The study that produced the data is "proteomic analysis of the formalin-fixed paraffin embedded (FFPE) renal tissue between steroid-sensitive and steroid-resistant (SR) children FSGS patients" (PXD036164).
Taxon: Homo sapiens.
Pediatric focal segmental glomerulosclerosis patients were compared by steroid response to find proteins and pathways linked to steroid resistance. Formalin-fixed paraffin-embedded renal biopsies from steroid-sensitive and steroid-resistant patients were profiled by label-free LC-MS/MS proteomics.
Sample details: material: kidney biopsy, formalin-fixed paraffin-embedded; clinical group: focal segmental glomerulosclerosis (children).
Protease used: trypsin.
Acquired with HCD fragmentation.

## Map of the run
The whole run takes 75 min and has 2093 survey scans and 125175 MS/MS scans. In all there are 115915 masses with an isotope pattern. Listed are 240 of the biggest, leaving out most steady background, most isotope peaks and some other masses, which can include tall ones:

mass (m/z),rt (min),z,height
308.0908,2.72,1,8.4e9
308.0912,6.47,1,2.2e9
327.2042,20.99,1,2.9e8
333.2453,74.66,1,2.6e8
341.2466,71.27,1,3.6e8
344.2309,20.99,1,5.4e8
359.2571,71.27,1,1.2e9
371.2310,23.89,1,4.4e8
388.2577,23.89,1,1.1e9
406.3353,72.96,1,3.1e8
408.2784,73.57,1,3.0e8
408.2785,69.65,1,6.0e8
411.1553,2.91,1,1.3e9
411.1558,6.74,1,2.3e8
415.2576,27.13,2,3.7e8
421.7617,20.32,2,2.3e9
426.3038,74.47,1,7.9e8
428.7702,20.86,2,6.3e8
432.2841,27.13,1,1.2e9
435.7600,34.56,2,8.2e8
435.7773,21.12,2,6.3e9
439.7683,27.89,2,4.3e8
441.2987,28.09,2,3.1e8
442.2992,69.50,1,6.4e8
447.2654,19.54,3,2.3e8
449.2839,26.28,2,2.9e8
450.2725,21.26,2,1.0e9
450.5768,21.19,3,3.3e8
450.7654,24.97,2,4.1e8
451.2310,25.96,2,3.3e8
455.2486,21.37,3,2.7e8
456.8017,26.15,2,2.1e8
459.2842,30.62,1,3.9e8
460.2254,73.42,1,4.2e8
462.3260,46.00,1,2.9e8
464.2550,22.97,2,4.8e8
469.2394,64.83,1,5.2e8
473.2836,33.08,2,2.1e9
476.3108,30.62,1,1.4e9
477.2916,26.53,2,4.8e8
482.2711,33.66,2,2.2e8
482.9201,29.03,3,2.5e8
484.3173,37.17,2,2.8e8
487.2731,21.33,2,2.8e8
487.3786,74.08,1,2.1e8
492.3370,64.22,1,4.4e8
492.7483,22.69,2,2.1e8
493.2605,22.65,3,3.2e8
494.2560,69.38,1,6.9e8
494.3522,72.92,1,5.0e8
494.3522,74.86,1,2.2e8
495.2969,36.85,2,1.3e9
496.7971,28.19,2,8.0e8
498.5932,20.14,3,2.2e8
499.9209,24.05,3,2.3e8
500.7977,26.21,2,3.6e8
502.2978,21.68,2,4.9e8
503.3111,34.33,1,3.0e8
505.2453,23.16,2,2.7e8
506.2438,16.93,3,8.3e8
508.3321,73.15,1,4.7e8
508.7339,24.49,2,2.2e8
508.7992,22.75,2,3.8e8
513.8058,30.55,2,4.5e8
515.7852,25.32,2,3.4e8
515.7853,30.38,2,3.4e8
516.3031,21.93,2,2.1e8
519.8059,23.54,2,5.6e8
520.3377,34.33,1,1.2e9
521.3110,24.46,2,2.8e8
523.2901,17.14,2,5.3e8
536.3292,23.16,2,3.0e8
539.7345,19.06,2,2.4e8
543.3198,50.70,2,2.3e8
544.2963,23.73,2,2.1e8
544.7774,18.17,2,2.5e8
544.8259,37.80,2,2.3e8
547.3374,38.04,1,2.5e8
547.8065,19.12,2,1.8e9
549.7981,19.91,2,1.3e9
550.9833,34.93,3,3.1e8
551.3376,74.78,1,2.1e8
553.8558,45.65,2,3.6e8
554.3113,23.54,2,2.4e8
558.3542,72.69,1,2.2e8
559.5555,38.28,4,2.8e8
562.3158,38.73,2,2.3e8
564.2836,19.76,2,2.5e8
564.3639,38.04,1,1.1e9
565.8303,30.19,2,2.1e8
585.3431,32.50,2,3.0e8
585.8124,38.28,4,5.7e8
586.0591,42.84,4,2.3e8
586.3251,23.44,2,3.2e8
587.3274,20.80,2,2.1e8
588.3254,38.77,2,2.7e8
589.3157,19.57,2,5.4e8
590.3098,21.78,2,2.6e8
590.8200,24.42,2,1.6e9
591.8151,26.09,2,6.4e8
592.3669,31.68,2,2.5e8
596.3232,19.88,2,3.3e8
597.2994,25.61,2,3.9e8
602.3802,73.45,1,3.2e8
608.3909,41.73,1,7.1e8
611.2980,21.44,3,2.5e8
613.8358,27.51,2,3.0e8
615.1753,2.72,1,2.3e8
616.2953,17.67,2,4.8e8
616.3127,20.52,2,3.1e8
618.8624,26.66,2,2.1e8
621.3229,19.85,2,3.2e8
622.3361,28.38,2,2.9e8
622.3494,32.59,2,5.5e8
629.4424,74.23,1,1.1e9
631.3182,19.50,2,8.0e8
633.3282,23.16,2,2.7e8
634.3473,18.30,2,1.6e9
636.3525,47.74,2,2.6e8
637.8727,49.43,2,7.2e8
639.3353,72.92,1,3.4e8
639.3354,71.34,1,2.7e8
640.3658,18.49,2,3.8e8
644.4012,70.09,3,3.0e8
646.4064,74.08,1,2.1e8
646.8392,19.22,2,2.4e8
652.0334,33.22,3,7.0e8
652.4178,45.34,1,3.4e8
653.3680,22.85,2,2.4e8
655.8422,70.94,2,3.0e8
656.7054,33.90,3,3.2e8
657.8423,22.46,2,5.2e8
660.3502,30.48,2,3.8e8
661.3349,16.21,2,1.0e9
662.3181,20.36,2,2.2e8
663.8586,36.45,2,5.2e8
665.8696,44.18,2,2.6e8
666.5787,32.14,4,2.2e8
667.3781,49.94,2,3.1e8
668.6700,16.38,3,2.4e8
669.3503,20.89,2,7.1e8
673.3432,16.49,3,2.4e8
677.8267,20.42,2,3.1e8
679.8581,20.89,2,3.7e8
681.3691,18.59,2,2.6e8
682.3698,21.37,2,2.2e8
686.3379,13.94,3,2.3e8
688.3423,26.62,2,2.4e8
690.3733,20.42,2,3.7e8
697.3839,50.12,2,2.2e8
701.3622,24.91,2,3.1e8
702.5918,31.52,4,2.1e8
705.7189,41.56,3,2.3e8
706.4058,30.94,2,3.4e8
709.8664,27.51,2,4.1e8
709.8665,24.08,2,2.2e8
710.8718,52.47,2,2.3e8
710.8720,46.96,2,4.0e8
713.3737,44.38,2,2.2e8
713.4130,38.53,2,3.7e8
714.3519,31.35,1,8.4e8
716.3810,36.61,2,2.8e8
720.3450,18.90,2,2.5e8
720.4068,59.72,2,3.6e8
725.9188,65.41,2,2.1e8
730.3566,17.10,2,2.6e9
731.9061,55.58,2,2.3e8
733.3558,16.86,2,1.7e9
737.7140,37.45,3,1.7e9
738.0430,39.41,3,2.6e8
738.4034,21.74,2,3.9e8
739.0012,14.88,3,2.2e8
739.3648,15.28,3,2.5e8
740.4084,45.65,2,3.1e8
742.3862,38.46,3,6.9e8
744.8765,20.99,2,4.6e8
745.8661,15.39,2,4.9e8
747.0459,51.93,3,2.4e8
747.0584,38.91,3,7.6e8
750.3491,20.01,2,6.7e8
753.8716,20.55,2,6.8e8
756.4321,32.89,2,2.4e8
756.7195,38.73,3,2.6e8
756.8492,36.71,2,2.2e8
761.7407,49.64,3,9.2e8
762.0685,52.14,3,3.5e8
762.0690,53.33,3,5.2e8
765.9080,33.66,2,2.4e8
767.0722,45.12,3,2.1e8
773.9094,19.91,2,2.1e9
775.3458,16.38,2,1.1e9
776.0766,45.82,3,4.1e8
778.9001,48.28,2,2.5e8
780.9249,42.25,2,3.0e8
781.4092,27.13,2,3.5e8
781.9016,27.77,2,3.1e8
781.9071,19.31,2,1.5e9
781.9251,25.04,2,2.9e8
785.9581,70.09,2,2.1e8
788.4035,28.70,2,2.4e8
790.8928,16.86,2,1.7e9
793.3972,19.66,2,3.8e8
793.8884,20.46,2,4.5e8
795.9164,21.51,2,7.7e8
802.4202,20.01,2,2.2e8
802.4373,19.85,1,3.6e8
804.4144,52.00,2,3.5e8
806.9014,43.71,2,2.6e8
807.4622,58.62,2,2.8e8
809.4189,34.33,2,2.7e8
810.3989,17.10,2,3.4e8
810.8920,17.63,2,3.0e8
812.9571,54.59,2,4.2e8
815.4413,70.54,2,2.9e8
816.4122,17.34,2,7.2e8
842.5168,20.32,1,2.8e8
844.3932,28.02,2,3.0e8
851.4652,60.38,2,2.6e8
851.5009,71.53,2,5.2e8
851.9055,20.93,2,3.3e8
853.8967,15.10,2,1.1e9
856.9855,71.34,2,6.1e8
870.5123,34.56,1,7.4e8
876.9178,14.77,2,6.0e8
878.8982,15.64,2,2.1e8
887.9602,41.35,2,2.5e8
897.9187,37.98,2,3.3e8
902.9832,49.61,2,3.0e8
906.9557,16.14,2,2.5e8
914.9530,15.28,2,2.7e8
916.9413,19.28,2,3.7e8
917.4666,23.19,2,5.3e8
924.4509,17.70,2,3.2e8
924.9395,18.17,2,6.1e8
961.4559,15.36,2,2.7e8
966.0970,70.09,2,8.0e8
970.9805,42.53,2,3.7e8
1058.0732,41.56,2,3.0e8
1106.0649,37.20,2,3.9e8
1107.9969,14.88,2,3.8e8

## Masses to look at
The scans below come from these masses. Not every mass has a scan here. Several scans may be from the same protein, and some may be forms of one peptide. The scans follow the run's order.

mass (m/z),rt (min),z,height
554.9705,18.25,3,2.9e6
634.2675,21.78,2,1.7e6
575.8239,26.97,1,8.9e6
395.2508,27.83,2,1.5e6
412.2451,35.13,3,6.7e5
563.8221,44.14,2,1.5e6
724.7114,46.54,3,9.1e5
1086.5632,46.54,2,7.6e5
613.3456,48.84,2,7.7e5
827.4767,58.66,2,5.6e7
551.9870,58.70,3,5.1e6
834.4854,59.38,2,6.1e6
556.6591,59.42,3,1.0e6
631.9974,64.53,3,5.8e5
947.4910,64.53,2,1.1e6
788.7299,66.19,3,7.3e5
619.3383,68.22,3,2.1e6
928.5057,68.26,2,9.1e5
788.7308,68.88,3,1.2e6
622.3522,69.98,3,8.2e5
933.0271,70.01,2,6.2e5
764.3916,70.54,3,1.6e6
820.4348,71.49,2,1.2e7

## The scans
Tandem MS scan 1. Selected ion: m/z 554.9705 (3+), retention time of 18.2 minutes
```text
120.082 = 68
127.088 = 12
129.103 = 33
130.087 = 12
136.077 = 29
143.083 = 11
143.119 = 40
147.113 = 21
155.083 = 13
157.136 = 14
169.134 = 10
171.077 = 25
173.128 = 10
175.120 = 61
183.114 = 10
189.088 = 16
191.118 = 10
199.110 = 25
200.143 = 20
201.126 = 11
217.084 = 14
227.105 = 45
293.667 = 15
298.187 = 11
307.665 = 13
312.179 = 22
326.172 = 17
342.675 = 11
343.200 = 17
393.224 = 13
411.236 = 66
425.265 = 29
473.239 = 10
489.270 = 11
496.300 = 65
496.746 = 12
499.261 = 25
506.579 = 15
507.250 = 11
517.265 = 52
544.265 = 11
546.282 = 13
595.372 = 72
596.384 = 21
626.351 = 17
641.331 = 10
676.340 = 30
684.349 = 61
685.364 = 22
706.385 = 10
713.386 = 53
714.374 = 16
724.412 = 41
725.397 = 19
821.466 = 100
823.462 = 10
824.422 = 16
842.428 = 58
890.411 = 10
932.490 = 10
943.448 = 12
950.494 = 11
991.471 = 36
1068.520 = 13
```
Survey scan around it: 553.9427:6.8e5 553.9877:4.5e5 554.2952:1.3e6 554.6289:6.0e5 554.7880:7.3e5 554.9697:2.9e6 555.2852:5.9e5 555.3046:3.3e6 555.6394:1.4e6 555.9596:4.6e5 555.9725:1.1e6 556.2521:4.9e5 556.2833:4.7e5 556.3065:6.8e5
Peaks accounted for:
175.120  y1 +R
312.179  y2 +H
425.265  y3 +I
496.300  y4 +A
595.372  y5 +V
298.187  y5(2+)
724.412  y6 +E
821.466  y7 +P
411.236  y7(2+)
950.494  y8 +E
217.084  b2 +DT
517.265  b5 +GK[+14.0157]T
307.665  b6(2+) +P
713.386  b7 +V
842.428  b8 +E
1068.520  b10 +PE
932.490  y8-H2O
824.422  b8-H2O
189.088  a2
489.270  a5
199.110  internal TP
227.105  internal EP
326.172  internal PVE
Best candidate: DTGK[+14.0157]TPVEPEVAIHR, probability 80% or anything else, probability 20%

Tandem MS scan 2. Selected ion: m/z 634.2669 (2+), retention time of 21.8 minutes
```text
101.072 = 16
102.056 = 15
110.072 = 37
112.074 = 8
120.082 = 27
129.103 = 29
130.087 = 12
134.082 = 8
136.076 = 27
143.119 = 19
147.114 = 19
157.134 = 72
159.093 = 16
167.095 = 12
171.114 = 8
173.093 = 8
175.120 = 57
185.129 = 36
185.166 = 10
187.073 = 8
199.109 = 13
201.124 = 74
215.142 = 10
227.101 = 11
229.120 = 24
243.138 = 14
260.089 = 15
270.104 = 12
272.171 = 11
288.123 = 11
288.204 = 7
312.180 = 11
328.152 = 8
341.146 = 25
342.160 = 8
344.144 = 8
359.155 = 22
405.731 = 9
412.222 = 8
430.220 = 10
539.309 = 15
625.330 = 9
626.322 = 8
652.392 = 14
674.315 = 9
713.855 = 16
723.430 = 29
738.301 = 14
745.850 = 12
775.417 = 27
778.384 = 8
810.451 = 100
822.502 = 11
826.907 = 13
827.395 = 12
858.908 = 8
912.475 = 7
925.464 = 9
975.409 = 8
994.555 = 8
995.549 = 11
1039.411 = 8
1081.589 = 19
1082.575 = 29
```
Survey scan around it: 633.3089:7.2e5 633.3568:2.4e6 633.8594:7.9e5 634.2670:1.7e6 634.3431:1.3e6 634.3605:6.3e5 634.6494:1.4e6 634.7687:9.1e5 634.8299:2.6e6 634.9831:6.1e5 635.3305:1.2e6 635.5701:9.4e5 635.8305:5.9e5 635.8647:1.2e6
Peaks accounted for:
147.114  y1 +K
738.301  y6
1039.411  y8 +DW
229.120  b2 +DL
344.144  b3 +D
129.103  y1-H2O
130.087  y1-NH3
975.409  y8-CH4SO
201.124  a2
102.056  E immonium
159.093  W immonium
Best candidate: DLDWDEEM[+15.9949]AK, probability 90%
Likely co-fragmented peptide: ALSGDVALNIHR, 2+, precursor 633.36. Ions: y1 175.120, b2 185.129, y2 312.180, y4 539.309, y5 652.392, y6 723.430, y7 822.502, y9 994.555, y10 1081.589

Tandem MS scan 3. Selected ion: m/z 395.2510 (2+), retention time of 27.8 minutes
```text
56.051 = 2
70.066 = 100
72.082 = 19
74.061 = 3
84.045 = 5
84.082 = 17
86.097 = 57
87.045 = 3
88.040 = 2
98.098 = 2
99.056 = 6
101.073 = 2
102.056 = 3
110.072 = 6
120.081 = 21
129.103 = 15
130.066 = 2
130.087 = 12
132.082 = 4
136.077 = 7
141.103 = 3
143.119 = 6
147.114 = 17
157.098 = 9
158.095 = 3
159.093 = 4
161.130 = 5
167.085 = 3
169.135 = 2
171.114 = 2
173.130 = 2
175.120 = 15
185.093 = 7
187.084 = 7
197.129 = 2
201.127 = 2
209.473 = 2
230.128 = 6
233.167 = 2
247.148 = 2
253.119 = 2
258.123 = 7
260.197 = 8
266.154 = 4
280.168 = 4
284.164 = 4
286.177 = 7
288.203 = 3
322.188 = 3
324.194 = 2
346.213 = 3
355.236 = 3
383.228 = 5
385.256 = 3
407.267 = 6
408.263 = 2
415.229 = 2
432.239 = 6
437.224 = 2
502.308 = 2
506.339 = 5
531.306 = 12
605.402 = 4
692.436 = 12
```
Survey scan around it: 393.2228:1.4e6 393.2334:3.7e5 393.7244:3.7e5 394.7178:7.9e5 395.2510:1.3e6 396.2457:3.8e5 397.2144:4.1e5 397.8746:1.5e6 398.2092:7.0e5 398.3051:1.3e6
Peaks accounted for:
147.114  y1 +K
260.197  y2 +L
407.267  y3 +F
506.339  y4 +V
605.402  y5 +V
692.436  y6 +S
185.093  b2 +PS
284.164  b3 +V
383.228  b4 +V
129.103  y1-H2O
130.087  y1-NH3
167.085  b2-H2O
266.154  b3-H2O
157.098  a2
355.236  a4
286.177  internal SVV
346.213  internal VVF
70.066  P immonium
72.082  V immonium
84.082  K-NH3 immonium
86.097  L/I immonium
120.081  F immonium
Best candidate: PSVVFLK, probability 99%

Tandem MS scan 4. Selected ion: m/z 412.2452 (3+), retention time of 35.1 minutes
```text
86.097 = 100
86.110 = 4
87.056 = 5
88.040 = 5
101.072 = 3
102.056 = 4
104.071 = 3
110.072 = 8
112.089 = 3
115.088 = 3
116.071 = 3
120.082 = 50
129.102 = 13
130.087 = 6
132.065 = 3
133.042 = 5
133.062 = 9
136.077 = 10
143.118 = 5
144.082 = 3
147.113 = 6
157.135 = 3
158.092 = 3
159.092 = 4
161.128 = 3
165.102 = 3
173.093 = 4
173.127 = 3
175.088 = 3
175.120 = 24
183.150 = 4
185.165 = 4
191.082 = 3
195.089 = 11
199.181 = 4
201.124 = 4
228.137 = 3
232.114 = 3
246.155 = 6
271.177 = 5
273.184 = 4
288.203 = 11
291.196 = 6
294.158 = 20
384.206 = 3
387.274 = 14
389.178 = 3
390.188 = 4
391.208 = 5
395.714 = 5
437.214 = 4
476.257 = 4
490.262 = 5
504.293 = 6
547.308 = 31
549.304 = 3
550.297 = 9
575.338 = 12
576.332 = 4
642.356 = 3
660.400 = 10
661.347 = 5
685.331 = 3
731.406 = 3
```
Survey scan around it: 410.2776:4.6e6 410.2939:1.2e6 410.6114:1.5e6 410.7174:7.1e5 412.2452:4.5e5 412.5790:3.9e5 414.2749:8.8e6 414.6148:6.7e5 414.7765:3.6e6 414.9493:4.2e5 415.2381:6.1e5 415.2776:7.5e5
Peaks accounted for:
175.120  y1 +R
288.203  y2 +L
387.274  y3 +V
547.308  y4 +C[+57.0215]
660.400  y5 +L
195.089  b2 +GH
294.158  b3 +V
391.208  b4 +P
504.293  b5 +L
575.338  b6 +A
158.092  y1-NH3
271.177  y2-NH3
86.097  L/I immonium
110.072  H immonium
112.089  R-NH3 immonium
133.042  C(cam) immonium
Best candidate: GHVPLALC[+57.0215]VLR, probability 99%

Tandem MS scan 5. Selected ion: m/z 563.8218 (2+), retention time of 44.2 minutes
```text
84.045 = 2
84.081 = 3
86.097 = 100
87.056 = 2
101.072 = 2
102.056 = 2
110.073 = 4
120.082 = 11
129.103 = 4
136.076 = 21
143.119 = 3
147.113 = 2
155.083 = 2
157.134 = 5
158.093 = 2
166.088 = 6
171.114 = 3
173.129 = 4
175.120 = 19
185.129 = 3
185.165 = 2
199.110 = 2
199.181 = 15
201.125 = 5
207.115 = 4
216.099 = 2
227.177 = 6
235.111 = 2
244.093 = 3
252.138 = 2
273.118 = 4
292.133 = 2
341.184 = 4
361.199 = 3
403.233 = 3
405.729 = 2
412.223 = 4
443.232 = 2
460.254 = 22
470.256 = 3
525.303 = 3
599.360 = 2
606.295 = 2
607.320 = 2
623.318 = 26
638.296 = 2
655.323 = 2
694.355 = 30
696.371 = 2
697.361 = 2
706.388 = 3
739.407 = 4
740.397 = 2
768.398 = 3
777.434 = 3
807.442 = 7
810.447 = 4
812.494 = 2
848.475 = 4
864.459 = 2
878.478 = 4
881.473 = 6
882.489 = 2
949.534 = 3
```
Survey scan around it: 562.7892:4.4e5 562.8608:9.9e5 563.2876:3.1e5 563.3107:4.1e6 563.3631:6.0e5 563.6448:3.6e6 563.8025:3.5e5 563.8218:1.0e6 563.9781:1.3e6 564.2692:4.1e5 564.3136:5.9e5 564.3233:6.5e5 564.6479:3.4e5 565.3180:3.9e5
Peaks accounted for:
166.088  y1 +F
607.320  b6
706.388  b7 +V
777.434  b8 +A
848.475  b9 +A
185.165  a2
84.045  E-H2O immonium
86.097  L/I immonium
102.056  E immonium
110.073  H immonium
120.082  F immonium
Best candidate: VLAEHGVAALF, probability 50% or anything else, probability 50%

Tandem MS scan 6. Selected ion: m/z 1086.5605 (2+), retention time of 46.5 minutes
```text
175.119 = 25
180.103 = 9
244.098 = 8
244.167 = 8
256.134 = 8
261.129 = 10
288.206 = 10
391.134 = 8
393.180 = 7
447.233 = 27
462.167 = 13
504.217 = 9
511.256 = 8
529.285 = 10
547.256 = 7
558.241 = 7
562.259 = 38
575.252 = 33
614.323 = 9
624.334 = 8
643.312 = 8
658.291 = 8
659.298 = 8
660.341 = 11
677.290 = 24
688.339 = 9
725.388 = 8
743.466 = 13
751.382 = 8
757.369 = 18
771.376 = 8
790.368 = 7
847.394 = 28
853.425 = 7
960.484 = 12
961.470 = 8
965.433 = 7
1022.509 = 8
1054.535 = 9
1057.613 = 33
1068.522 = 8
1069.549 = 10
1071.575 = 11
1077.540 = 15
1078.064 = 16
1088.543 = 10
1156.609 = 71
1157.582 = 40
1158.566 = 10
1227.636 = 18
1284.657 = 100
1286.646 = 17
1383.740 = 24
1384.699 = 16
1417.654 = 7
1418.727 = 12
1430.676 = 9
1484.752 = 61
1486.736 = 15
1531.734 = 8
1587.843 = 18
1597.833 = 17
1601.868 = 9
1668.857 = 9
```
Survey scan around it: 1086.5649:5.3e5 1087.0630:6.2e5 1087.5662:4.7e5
Peaks accounted for:
175.119  y1 +R
447.233  y5
562.259  y6 +D
677.290  y7 +N[+0.9840]
790.368  y8 +L
847.394  y9 +G
960.484  y10 +I
1156.609  y12 +PV
1227.636  y13 +A
614.323  y13(2+)
1284.657  y14 +G
1383.740  y15 +V
1484.752  y16 +T
1597.833  y17 +I
261.129  b2 +IM[+15.9949]
504.217  b4 +DQ
575.252  b5 +A
688.339  b6 +I
511.256  b5-CH4SO
624.334  b6-CH4SO
725.388  b7-CH4SO
771.376  b7-H2O
547.256  a5
660.341  a6
1077.540  prec-H2O(2+)
462.167  internal M[+15.9949]DQA
Best candidate: IM[+15.9949]DQAITVGAPVIGLN[+0.9840]DSGGAR, probability 99%

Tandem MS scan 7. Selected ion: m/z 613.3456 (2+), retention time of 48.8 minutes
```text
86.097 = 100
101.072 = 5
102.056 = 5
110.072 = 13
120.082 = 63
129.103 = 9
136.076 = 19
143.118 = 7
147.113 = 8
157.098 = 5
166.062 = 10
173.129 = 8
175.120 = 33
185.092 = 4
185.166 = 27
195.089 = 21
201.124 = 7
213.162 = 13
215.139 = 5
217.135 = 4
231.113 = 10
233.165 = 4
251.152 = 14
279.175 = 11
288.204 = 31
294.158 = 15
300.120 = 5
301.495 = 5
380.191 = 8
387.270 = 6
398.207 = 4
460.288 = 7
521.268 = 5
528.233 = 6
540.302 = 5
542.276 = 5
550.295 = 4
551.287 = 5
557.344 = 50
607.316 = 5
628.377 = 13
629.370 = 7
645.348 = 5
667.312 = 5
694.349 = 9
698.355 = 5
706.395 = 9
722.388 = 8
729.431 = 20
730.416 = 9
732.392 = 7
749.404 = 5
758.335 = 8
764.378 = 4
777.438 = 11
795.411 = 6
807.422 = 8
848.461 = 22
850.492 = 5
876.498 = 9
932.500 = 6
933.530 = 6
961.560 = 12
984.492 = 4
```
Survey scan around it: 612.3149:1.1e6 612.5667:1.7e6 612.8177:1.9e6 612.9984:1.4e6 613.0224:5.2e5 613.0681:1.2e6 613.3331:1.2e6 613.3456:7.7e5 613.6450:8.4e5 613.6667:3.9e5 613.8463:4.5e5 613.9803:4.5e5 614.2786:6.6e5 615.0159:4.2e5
Compared with scan 4, this peptide measures about 9.04 Da lighter. The peaks in common include that scan's b2, b3, y1, y2 and y3.
Peaks accounted for:
175.120  y1 +R
288.204  y2 +L
387.270  y3 +V
722.388  y6 +ALC[+47.9847]
195.089  b2 +GH
294.158  b3 +V
86.097  L/I immonium
110.072  H immonium
Best candidate: GHVPLALC[+47.9847]VLR, probability 85% or anything else, probability 15%

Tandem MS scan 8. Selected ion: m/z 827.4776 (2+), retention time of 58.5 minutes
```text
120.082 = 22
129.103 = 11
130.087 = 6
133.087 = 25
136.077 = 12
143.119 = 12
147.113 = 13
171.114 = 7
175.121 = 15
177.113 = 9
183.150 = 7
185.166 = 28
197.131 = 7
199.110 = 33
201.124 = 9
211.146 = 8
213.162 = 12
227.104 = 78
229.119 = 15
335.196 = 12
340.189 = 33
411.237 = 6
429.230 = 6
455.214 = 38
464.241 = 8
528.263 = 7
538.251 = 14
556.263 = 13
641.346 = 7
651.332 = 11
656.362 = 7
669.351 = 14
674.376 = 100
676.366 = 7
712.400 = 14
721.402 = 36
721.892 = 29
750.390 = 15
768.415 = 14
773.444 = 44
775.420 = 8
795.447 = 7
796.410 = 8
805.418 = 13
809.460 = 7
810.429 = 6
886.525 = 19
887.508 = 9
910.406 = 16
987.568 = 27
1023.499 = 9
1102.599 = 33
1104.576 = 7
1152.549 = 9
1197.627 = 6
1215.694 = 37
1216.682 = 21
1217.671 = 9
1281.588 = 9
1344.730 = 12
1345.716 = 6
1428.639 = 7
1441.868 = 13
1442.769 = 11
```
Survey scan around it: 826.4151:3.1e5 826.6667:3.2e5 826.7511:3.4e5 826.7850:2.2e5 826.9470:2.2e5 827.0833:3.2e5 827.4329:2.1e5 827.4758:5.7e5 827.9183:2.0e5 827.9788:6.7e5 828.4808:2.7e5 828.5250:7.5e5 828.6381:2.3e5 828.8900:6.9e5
Peaks accounted for:
147.113  y1 +K
335.196  y3 +ST
464.241  y4 +E
674.376  y6 +PL
773.444  y7 +V
886.525  y8 +I
987.568  y9 +T
1102.599  y10 +D
1215.694  y11 +L
1344.730  y12 +E
721.402  y13(2+) +P
213.162  b2 +LV
768.415  b7
129.103  y1-H2O
130.087  y1-NH3
656.362  y6-H2O
712.400  y13-H2O(2+)
750.390  b7-H2O
185.166  a2
183.150  internal PL-CO
197.131  internal VP
199.110  internal PE-CO
201.124  internal LD-CO
211.146  internal PL
227.104  internal PE
229.119  internal LD
340.189  internal PEL
455.214  internal PELD
556.263  internal PELDT
669.351  internal PELDTI
Best candidate: LVPELDTIVPLESTK, probability 99%

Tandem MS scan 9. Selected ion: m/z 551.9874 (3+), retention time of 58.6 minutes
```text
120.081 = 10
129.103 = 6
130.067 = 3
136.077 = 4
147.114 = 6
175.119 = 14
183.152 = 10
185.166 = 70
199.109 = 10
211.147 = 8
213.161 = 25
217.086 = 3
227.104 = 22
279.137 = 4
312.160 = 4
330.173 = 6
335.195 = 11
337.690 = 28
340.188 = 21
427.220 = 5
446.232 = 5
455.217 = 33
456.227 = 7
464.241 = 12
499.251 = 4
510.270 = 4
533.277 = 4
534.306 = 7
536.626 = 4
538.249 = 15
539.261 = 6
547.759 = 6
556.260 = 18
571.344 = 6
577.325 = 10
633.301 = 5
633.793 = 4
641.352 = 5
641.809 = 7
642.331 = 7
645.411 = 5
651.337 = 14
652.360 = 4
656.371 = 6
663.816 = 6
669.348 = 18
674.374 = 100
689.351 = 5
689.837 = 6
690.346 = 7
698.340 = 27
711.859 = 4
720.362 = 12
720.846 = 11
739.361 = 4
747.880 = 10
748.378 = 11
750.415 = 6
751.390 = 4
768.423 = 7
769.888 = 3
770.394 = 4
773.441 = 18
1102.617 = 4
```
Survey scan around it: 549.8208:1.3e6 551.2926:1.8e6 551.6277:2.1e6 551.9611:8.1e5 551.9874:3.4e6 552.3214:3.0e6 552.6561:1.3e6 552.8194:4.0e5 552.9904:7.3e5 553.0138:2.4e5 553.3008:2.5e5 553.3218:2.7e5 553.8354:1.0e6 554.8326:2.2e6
The same neutral mass as scan 8, in a different charge state and at about the same time. Shared peaks include that scan's b2, b7, y1, y3, y4, y6, y7 and y10.
Peaks accounted for:
147.114  y1 +K
335.195  y3 +ST
464.241  y4 +E
577.325  y5 +L
674.374  y6 +P
337.690  y6(2+)
773.441  y7 +V
1102.617  y10 +DTI
213.161  b2 +LV
768.423  b7
129.103  y1-H2O
446.232  y4-H2O
656.371  y6-H2O
750.415  b7-H2O
185.166  a2
183.152  internal PL-CO
199.109  internal PE-CO
211.147  internal PL
227.104  internal PE
340.188  internal PEL
427.220  internal PLES
455.217  internal PELD
669.348  internal PELDTI
Best candidate: LVPELDTIVPLESTK, probability 99%

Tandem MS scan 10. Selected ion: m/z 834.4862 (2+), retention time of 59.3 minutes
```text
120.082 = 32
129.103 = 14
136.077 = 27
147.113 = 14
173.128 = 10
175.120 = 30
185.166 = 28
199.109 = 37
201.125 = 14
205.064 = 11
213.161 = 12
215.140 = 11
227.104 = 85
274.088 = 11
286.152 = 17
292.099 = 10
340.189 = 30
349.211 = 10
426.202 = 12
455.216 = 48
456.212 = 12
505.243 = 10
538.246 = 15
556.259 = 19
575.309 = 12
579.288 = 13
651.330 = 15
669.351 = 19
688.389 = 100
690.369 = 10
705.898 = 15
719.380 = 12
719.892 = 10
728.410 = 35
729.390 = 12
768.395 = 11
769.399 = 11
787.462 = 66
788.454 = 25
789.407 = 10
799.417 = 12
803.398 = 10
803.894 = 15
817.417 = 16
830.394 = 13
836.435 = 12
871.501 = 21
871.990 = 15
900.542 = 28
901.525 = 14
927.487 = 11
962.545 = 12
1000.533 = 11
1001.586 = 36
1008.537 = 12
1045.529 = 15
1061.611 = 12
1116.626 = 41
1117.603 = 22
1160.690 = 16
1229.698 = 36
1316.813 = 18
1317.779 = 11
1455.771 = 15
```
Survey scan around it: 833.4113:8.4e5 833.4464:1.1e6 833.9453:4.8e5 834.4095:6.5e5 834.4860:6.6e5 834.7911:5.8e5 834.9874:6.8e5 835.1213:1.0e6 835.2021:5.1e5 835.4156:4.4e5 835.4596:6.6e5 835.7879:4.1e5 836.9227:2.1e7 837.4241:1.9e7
Peaks accounted for:
147.113  y1 +K
688.389  y6
787.462  y7 +V
900.542  y8 +I
1001.586  y9 +T
1116.626  y10 +D
1229.698  y11 +L
1455.771  y13 +PE
728.410  y13(2+)
213.161  b2 +LV
129.103  y1-H2O
719.892  y13-NH3(2+)
962.545  b9-H2O
185.166  a2
340.189  internal PEL
455.216  internal PELD
556.259  internal PELDT
669.351  internal PELDTI
Best candidate: LVPELDTIVPLE[+14.0157]STK, probability 40% or anything else, probability 60%

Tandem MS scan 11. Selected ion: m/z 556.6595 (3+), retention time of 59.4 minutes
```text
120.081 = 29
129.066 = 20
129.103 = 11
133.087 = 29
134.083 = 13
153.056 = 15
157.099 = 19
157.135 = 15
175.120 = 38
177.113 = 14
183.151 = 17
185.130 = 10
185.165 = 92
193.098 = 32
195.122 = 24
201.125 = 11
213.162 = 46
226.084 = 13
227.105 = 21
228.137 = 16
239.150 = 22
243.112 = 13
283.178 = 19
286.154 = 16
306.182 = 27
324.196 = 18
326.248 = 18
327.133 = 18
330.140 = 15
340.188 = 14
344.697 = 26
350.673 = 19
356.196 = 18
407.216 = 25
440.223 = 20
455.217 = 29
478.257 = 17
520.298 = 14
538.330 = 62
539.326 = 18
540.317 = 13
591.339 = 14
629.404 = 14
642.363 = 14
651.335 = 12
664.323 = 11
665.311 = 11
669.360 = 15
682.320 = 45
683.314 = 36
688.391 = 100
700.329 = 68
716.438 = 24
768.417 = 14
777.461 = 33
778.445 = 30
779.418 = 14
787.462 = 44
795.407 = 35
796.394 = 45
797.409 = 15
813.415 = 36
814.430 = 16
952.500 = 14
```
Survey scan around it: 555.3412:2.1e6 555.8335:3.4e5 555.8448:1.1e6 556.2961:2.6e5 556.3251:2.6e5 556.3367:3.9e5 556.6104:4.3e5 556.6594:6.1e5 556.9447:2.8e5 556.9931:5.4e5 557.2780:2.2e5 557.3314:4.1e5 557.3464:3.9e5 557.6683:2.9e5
Peaks accounted for:
478.257  y4
591.339  y5 +L
688.391  y6 +P
344.697  y6(2+)
787.462  y7 +V
213.162  b2 +LV
768.417  b7
129.103  y1-H2O
185.165  a2
340.188  internal PEL
455.217  internal PELD
Best candidate: LVPELDTIVPLE[+14.0157]STK, probability 35% or anything else, probability 65%

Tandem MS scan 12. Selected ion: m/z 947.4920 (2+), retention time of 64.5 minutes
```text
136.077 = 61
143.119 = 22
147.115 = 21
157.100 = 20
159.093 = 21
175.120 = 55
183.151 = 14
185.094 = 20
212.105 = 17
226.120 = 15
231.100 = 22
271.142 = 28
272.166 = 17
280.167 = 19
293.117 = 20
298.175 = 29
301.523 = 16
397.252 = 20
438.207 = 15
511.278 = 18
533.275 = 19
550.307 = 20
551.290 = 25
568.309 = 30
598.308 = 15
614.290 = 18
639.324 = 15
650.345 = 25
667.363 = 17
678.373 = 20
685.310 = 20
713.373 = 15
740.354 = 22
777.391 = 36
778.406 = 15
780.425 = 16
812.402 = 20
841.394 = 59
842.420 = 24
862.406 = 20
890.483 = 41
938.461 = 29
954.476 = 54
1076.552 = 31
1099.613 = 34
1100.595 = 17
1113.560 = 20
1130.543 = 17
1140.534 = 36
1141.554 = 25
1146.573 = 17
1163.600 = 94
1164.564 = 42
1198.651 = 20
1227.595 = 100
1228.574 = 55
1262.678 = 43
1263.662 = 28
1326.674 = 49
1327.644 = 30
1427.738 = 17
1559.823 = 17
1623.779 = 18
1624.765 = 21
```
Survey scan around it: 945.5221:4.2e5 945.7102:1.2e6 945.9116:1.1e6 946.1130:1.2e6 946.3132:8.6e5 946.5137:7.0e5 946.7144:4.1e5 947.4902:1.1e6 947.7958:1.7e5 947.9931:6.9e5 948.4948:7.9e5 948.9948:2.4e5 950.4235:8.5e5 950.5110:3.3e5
Peaks accounted for:
175.120  y1 +R
740.354  y6
841.394  y7 +T
954.476  y8 +L
1140.534  y9 +W
1227.595  y10 +S
614.290  y10(2+)
1326.674  y11 +V
812.402  y14(2+) +PSL
157.100  b2 +GV
271.142  b3 +N
568.309  b6 +PSL
777.391  y7-CH4SO
890.483  y8-CH4SO
1163.600  y10-CH4SO
1559.823  y14-CH4SO
550.307  b6-H2O
551.290  b6-NH3
650.345  b7-NH3
938.461  prec-H2O(2+)
280.167  internal PSL-H2O
298.175  internal PSL
159.093  W immonium
Best candidate: GVNPSLVSWLTTM[+15.9949]M[+15.9949]GLR, probability 99%

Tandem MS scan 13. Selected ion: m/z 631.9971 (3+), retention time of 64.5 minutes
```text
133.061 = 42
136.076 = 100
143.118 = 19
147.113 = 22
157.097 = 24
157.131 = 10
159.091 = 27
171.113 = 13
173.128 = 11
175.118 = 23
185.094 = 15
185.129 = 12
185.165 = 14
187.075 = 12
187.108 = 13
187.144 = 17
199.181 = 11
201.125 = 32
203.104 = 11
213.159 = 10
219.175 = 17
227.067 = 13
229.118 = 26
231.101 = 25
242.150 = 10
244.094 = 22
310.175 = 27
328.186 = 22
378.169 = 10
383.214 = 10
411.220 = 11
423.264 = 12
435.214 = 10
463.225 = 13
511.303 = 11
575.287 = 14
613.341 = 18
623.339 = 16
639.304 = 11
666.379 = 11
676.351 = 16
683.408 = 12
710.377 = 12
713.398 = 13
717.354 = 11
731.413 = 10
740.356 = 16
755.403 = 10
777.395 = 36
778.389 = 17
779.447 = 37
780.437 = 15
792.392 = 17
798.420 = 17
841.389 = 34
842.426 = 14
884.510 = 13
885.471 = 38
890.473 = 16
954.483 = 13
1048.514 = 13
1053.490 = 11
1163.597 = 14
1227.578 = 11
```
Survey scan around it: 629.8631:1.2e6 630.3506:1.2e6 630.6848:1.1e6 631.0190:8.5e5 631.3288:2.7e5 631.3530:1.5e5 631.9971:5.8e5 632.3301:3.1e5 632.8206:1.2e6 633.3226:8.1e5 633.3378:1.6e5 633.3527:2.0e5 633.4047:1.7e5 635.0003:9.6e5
The same neutral mass as scan 12, at another charge and at about the same time. The peaks in common include that scan's b2, y1, y6, y7, y8 and y10.
Peaks accounted for:
175.118  y1 +R
639.304  y5
740.356  y6 +T
841.389  y7 +T
954.483  y8 +L
1227.578  y10 +SW
157.097  b2 +GV
777.395  y7-CH4SO
890.473  y8-CH4SO
159.091  W immonium
Best candidate: GVNPSLVSWLTTM[+15.9949]M[+15.9949]GLR, probability 90%

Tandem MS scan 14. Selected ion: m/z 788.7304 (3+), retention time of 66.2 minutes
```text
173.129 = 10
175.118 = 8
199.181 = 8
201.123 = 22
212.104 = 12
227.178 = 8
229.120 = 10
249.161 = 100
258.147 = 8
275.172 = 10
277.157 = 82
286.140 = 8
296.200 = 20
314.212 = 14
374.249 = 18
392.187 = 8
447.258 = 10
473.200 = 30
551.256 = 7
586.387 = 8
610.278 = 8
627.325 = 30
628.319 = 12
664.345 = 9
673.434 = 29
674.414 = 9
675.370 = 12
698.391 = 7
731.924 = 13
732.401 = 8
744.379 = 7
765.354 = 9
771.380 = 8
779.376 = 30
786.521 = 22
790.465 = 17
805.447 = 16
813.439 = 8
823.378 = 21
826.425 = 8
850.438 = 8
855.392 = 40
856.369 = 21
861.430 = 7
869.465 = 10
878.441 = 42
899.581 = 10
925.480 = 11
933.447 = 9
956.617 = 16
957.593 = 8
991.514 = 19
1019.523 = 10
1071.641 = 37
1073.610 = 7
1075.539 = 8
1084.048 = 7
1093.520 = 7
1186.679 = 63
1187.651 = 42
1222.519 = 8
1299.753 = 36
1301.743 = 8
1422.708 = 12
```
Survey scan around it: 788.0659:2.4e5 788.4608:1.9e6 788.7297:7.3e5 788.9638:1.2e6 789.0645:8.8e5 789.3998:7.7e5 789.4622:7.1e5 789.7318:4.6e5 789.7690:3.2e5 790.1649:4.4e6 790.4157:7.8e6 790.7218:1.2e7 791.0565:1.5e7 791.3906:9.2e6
Peaks accounted for:
175.118  y1 +R
744.379  y5
1222.519  y9
855.392  y14(2+)
201.123  b2 +IS
314.212  b3 +L
296.200  b3-H2O
173.129  a2
Best candidate: ISLLLDPGSFVESDM[+15.9949]FVEH[+57.0215]R, probability 30% or anything else, probability 70%

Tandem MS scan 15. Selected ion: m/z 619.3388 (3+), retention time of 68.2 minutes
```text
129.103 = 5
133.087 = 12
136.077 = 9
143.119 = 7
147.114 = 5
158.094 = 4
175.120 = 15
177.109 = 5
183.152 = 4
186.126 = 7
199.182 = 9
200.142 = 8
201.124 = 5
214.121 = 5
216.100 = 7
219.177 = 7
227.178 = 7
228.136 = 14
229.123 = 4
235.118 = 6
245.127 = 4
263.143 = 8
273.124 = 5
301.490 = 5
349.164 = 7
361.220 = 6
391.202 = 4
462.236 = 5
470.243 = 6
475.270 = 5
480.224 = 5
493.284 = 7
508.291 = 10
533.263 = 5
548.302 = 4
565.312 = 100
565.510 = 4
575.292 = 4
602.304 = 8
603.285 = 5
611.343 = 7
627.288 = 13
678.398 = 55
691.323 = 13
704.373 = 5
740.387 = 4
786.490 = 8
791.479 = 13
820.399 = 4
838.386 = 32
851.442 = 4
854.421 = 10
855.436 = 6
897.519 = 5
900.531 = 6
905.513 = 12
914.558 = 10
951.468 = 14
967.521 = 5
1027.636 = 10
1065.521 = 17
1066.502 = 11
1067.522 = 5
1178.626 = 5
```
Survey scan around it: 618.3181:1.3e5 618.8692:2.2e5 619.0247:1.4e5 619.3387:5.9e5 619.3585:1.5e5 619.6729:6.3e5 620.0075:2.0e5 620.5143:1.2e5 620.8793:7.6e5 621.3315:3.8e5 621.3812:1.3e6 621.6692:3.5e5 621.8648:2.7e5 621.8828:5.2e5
Peaks accounted for:
175.120  y1 +R
361.220  y3 +VS
508.291  y4 +F
565.312  y5 +G
678.398  y6 +I
791.479  y7 +L
905.513  y8 +N
349.164  b3 +NPH
691.323  b7
838.386  b8 +F
951.468  b9 +L
1065.521  b10 +N
533.263  b10(2+)
158.094  y1-NH3
245.127  y2-NH3
199.182  internal LI-CO
200.142  internal LN-CO
227.178  internal LI
228.136  internal LN
391.202  internal GFVS
Best candidate: NPHPSSAFLNLIGFVSR, probability 99%

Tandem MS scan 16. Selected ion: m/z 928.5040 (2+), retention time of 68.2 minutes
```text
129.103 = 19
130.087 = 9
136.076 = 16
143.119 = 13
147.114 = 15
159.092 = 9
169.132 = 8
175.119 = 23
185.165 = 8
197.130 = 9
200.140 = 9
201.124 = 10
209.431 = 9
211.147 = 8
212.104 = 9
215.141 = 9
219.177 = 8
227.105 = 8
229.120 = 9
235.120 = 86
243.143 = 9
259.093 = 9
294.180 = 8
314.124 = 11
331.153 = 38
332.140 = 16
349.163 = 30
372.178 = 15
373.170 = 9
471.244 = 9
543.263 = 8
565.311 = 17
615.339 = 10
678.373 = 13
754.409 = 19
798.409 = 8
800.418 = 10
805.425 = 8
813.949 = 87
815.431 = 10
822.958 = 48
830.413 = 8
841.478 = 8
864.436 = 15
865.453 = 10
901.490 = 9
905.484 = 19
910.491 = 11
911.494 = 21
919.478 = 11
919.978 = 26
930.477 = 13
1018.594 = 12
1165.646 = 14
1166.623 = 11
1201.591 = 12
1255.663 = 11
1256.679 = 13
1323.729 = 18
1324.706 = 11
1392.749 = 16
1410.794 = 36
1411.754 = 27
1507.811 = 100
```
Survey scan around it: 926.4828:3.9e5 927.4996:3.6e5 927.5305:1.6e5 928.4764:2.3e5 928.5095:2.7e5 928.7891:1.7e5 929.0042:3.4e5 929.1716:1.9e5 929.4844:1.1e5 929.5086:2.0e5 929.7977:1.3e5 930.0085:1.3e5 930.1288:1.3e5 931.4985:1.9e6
The same neutral mass as scan 15, in a different charge state and at about the same time. Shared peaks include that scan's b3, y1 and y5.
Peaks accounted for:
175.119  y1 +R
565.311  y5
1018.594  y9
1323.729  y12 +SAF
1410.794  y13 +S
1507.811  y14 +P
754.409  y14(2+)
822.958  y15(2+) +H
212.104  b2 +NP
349.163  b3 +H
1392.749  y13-H2O
813.949  y15-H2O(2+)
331.153  b3-H2O
332.140  b3-NH3
919.478  prec-H2O(2+)
919.978  prec-NH3(2+)
235.120  internal PH
Best candidate: NPHPSSAFLNLIGFVSR, probability 90%

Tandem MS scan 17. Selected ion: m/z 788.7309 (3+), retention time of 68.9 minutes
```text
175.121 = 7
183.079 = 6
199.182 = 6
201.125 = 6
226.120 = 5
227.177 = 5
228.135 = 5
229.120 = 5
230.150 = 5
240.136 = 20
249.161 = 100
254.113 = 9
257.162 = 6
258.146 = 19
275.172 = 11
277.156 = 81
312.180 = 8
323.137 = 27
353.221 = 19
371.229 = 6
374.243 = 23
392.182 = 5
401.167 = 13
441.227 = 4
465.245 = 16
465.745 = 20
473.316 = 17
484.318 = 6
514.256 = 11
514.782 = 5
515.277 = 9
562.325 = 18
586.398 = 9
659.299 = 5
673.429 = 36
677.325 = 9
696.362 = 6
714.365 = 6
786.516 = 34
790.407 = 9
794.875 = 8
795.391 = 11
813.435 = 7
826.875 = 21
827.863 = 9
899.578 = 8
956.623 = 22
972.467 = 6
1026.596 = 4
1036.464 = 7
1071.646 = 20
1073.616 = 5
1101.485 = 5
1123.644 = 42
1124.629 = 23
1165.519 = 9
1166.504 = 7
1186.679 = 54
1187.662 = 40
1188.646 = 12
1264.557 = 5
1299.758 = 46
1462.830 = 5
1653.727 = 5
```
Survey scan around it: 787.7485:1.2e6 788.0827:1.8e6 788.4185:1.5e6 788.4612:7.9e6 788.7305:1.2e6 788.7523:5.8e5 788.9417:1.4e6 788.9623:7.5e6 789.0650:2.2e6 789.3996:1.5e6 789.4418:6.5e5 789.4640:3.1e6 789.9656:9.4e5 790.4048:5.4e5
Peaks accounted for:
175.121  y1 +R
312.180  y2 +H
441.227  y3 +E
1036.464  y8
1165.519  y9 +E
1264.557  y10 +V
826.875  y14(2+)
258.146  b2 +[+57.0215]-IS
371.229  b3 +L
484.318  b4 +L
794.875  y14-CH4SO(2+)
240.136  b2-H2O
353.221  b3-H2O
230.150  a2
Best candidate: [+57.0215]-ISLLLDPGSFVESDM[+15.9949]FVEHR, probability 35% or anything else, probability 65%

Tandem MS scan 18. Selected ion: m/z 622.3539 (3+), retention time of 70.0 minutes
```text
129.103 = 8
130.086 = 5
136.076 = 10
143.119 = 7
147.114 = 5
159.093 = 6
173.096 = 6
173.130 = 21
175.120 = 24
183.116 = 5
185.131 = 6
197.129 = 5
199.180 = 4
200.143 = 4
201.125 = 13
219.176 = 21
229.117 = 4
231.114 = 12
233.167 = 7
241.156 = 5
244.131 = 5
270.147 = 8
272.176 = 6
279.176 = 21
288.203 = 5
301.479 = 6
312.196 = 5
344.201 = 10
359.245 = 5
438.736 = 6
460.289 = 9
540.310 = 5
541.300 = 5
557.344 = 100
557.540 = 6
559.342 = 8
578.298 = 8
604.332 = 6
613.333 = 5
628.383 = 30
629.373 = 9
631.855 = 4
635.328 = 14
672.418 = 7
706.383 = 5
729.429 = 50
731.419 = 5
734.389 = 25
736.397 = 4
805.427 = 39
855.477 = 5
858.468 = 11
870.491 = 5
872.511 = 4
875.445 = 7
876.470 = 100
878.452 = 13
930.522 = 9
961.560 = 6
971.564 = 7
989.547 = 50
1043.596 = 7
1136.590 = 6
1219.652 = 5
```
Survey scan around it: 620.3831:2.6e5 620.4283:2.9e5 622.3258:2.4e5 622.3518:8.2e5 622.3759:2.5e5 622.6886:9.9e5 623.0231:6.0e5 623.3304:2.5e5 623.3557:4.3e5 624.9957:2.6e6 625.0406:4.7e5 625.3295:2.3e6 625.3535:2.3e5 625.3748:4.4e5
Peaks accounted for:
175.120  y1 +R
288.203  y2 +I
359.245  y3 +A
460.289  y4 +T
557.344  y5 +P
279.176  y5(2+)
628.383  y6 +A
729.429  y7 +T
241.156  b2 +[+27.9949]-VL
312.196  b3 +A
578.298  b5 +EH
734.389  b7 +GV
805.427  b8 +A
876.470  b9 +A
438.736  b9(2+)
989.547  b10 +L
1043.596  y10-NH3
1219.652  b12-H2O
961.560  a10
185.131  internal LA
270.147  internal TAP
Best candidate: [+27.9949]-VLAEHGVAALFTAPTAIR, probability 85% or anything else, probability 15%

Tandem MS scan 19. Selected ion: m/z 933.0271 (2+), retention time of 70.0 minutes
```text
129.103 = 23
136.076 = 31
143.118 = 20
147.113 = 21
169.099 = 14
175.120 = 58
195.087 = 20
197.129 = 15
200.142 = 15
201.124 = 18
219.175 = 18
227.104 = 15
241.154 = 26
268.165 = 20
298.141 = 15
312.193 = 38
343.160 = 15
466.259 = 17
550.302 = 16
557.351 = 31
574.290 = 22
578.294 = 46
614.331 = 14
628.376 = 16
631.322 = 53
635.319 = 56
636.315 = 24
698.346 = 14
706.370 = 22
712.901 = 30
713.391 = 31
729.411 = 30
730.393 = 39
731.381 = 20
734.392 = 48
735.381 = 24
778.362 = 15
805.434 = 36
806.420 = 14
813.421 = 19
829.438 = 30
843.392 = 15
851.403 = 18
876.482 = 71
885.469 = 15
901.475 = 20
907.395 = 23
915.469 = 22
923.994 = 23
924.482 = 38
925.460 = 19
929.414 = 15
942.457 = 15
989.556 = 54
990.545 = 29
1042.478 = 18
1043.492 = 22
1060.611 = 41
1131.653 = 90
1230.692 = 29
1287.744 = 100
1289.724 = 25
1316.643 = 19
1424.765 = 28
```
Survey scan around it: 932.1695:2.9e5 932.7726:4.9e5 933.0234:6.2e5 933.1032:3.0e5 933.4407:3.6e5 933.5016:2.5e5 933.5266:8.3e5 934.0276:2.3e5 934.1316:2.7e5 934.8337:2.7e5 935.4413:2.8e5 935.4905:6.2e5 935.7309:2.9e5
Same neutral mass as scan 18, in a different charge state and at about the same time. Shared peaks include that scan's b3, b5, b7, b8, b10, y1, y5 and y6.
Peaks accounted for:
175.120  y1 +R
557.351  y5
628.376  y6 +A
729.411  y7 +T
876.482  y8 +F
1060.611  y10 +AL
1131.653  y11 +A
1287.744  y13 +GV
712.901  y14(2+) +H
241.154  b2 +[+27.9949]-VL
312.193  b3 +A
578.294  b5 +EH
635.319  b6 +G
734.392  b7 +V
805.434  b8 +A
989.556  b10 +AL
550.302  a5
923.994  prec-H2O(2+)
169.099  internal AP
195.087  internal HG
Best candidate: [+27.9949]-VLAEHGVAALFTAPTAIR, probability 85% or anything else, probability 15%

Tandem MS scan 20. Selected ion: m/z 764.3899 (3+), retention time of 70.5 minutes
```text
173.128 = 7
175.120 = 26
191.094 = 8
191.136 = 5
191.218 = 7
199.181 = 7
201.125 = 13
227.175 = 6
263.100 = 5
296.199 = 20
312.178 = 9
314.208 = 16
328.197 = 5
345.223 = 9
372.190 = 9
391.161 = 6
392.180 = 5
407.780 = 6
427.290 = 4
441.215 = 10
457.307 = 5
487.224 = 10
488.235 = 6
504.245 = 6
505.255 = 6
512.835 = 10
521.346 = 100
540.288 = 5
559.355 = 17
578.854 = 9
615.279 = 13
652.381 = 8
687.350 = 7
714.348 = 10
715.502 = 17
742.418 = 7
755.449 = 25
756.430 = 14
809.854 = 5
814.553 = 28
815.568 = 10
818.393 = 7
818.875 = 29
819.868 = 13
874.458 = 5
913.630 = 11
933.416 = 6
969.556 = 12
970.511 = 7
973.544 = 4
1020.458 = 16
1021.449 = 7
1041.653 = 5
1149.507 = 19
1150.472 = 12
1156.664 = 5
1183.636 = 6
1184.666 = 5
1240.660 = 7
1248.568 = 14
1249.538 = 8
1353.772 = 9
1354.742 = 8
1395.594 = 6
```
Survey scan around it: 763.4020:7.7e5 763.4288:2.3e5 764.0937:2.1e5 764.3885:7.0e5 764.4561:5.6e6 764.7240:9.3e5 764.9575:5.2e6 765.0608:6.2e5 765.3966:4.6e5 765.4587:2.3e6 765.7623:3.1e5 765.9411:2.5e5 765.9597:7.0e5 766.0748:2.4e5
Peaks accounted for:
175.120  y1 +R
312.178  y2 +H
441.215  y3 +E
540.288  y4 +V
687.350  y5 +F
818.393  y6 +M
933.416  y7 +D
1020.458  y8 +S
1149.507  y9 +E
1248.568  y10 +V
818.875  y14(2+)
201.125  b2 +IS
314.208  b3 +L
427.290  b4 +L
809.854  y14-H2O(2+)
296.199  b3-H2O
173.128  a2
Best candidate: ISLLLDPGSFVESDMFVEHR, probability 99%

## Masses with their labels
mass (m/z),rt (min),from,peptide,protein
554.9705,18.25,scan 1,DTGK[+14.0157]TPVEPEVAIHR (uncertain),"RPS20, if the peptide is right"
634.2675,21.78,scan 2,DLDWDEEM[+15.9949]AK,ACSS3
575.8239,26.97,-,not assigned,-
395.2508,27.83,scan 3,PSVVFLK,FHIT
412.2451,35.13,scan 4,GHVPLALC[+57.0215]VLR,ACSS3
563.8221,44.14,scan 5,VLAEHGVAALF (only a guess),"ACSS3, if the peptide is right"
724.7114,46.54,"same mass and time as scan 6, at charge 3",IM[+15.9949]DQAITVGAPVIGLN[+0.9840]DSGGAR,PCCB
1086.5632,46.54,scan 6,IM[+15.9949]DQAITVGAPVIGLN[+0.9840]DSGGAR,PCCB
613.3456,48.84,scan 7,GHVPLALC[+47.9847]VLR,ACSS3
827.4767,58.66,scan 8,LVPELDTIVPLESTK,PCCB
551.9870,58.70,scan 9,LVPELDTIVPLESTK,PCCB
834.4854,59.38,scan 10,LVPELDTIVPLE[+14.0157]STK (only a guess),"PCCB, if the peptide is right"
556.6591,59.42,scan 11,LVPELDTIVPLE[+14.0157]STK (only a guess),"PCCB, if the peptide is right"
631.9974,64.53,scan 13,GVNPSLVSWLTTM[+15.9949]M[+15.9949]GLR,BAG6
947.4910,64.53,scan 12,GVNPSLVSWLTTM[+15.9949]M[+15.9949]GLR,BAG6
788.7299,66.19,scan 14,ISLLLDPGSFVESDM[+15.9949]FVEH[+57.0215]R (only a guess),"PCCB, if the peptide is right"
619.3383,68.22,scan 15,NPHPSSAFLNLIGFVSR,BLVRA
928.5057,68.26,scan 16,NPHPSSAFLNLIGFVSR,BLVRA
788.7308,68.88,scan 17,[+57.0215]-ISLLLDPGSFVESDM[+15.9949]FVEHR (only a guess),"PCCB, if the peptide is right"
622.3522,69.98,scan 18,[+27.9949]-VLAEHGVAALFTAPTAIR,ACSS3
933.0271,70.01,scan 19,[+27.9949]-VLAEHGVAALFTAPTAIR,ACSS3
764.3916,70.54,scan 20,ISLLLDPGSFVESDMFVEHR,PCCB
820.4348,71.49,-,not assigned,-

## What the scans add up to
- Scans 2, 4, 7, 18 and 19: 3 peptides of Acyl-CoA synthetase short-chain family member 3, mitochondrial (ACSS3, Q9H6R3). These scans cover residues 270-279, 381-398 and 595-605 of its 686 residues. Scan 5 may belong here too.
- Scans 6, 8, 9 and 20: 3 peptides of Propionyl-CoA carboxylase beta chain, mitochondrial (PCCB, P05166). These scans cover residues 70-89, 144-165 and 298-312 of its 539 residues. Scans 10, 11, 14 and 17 may belong here too.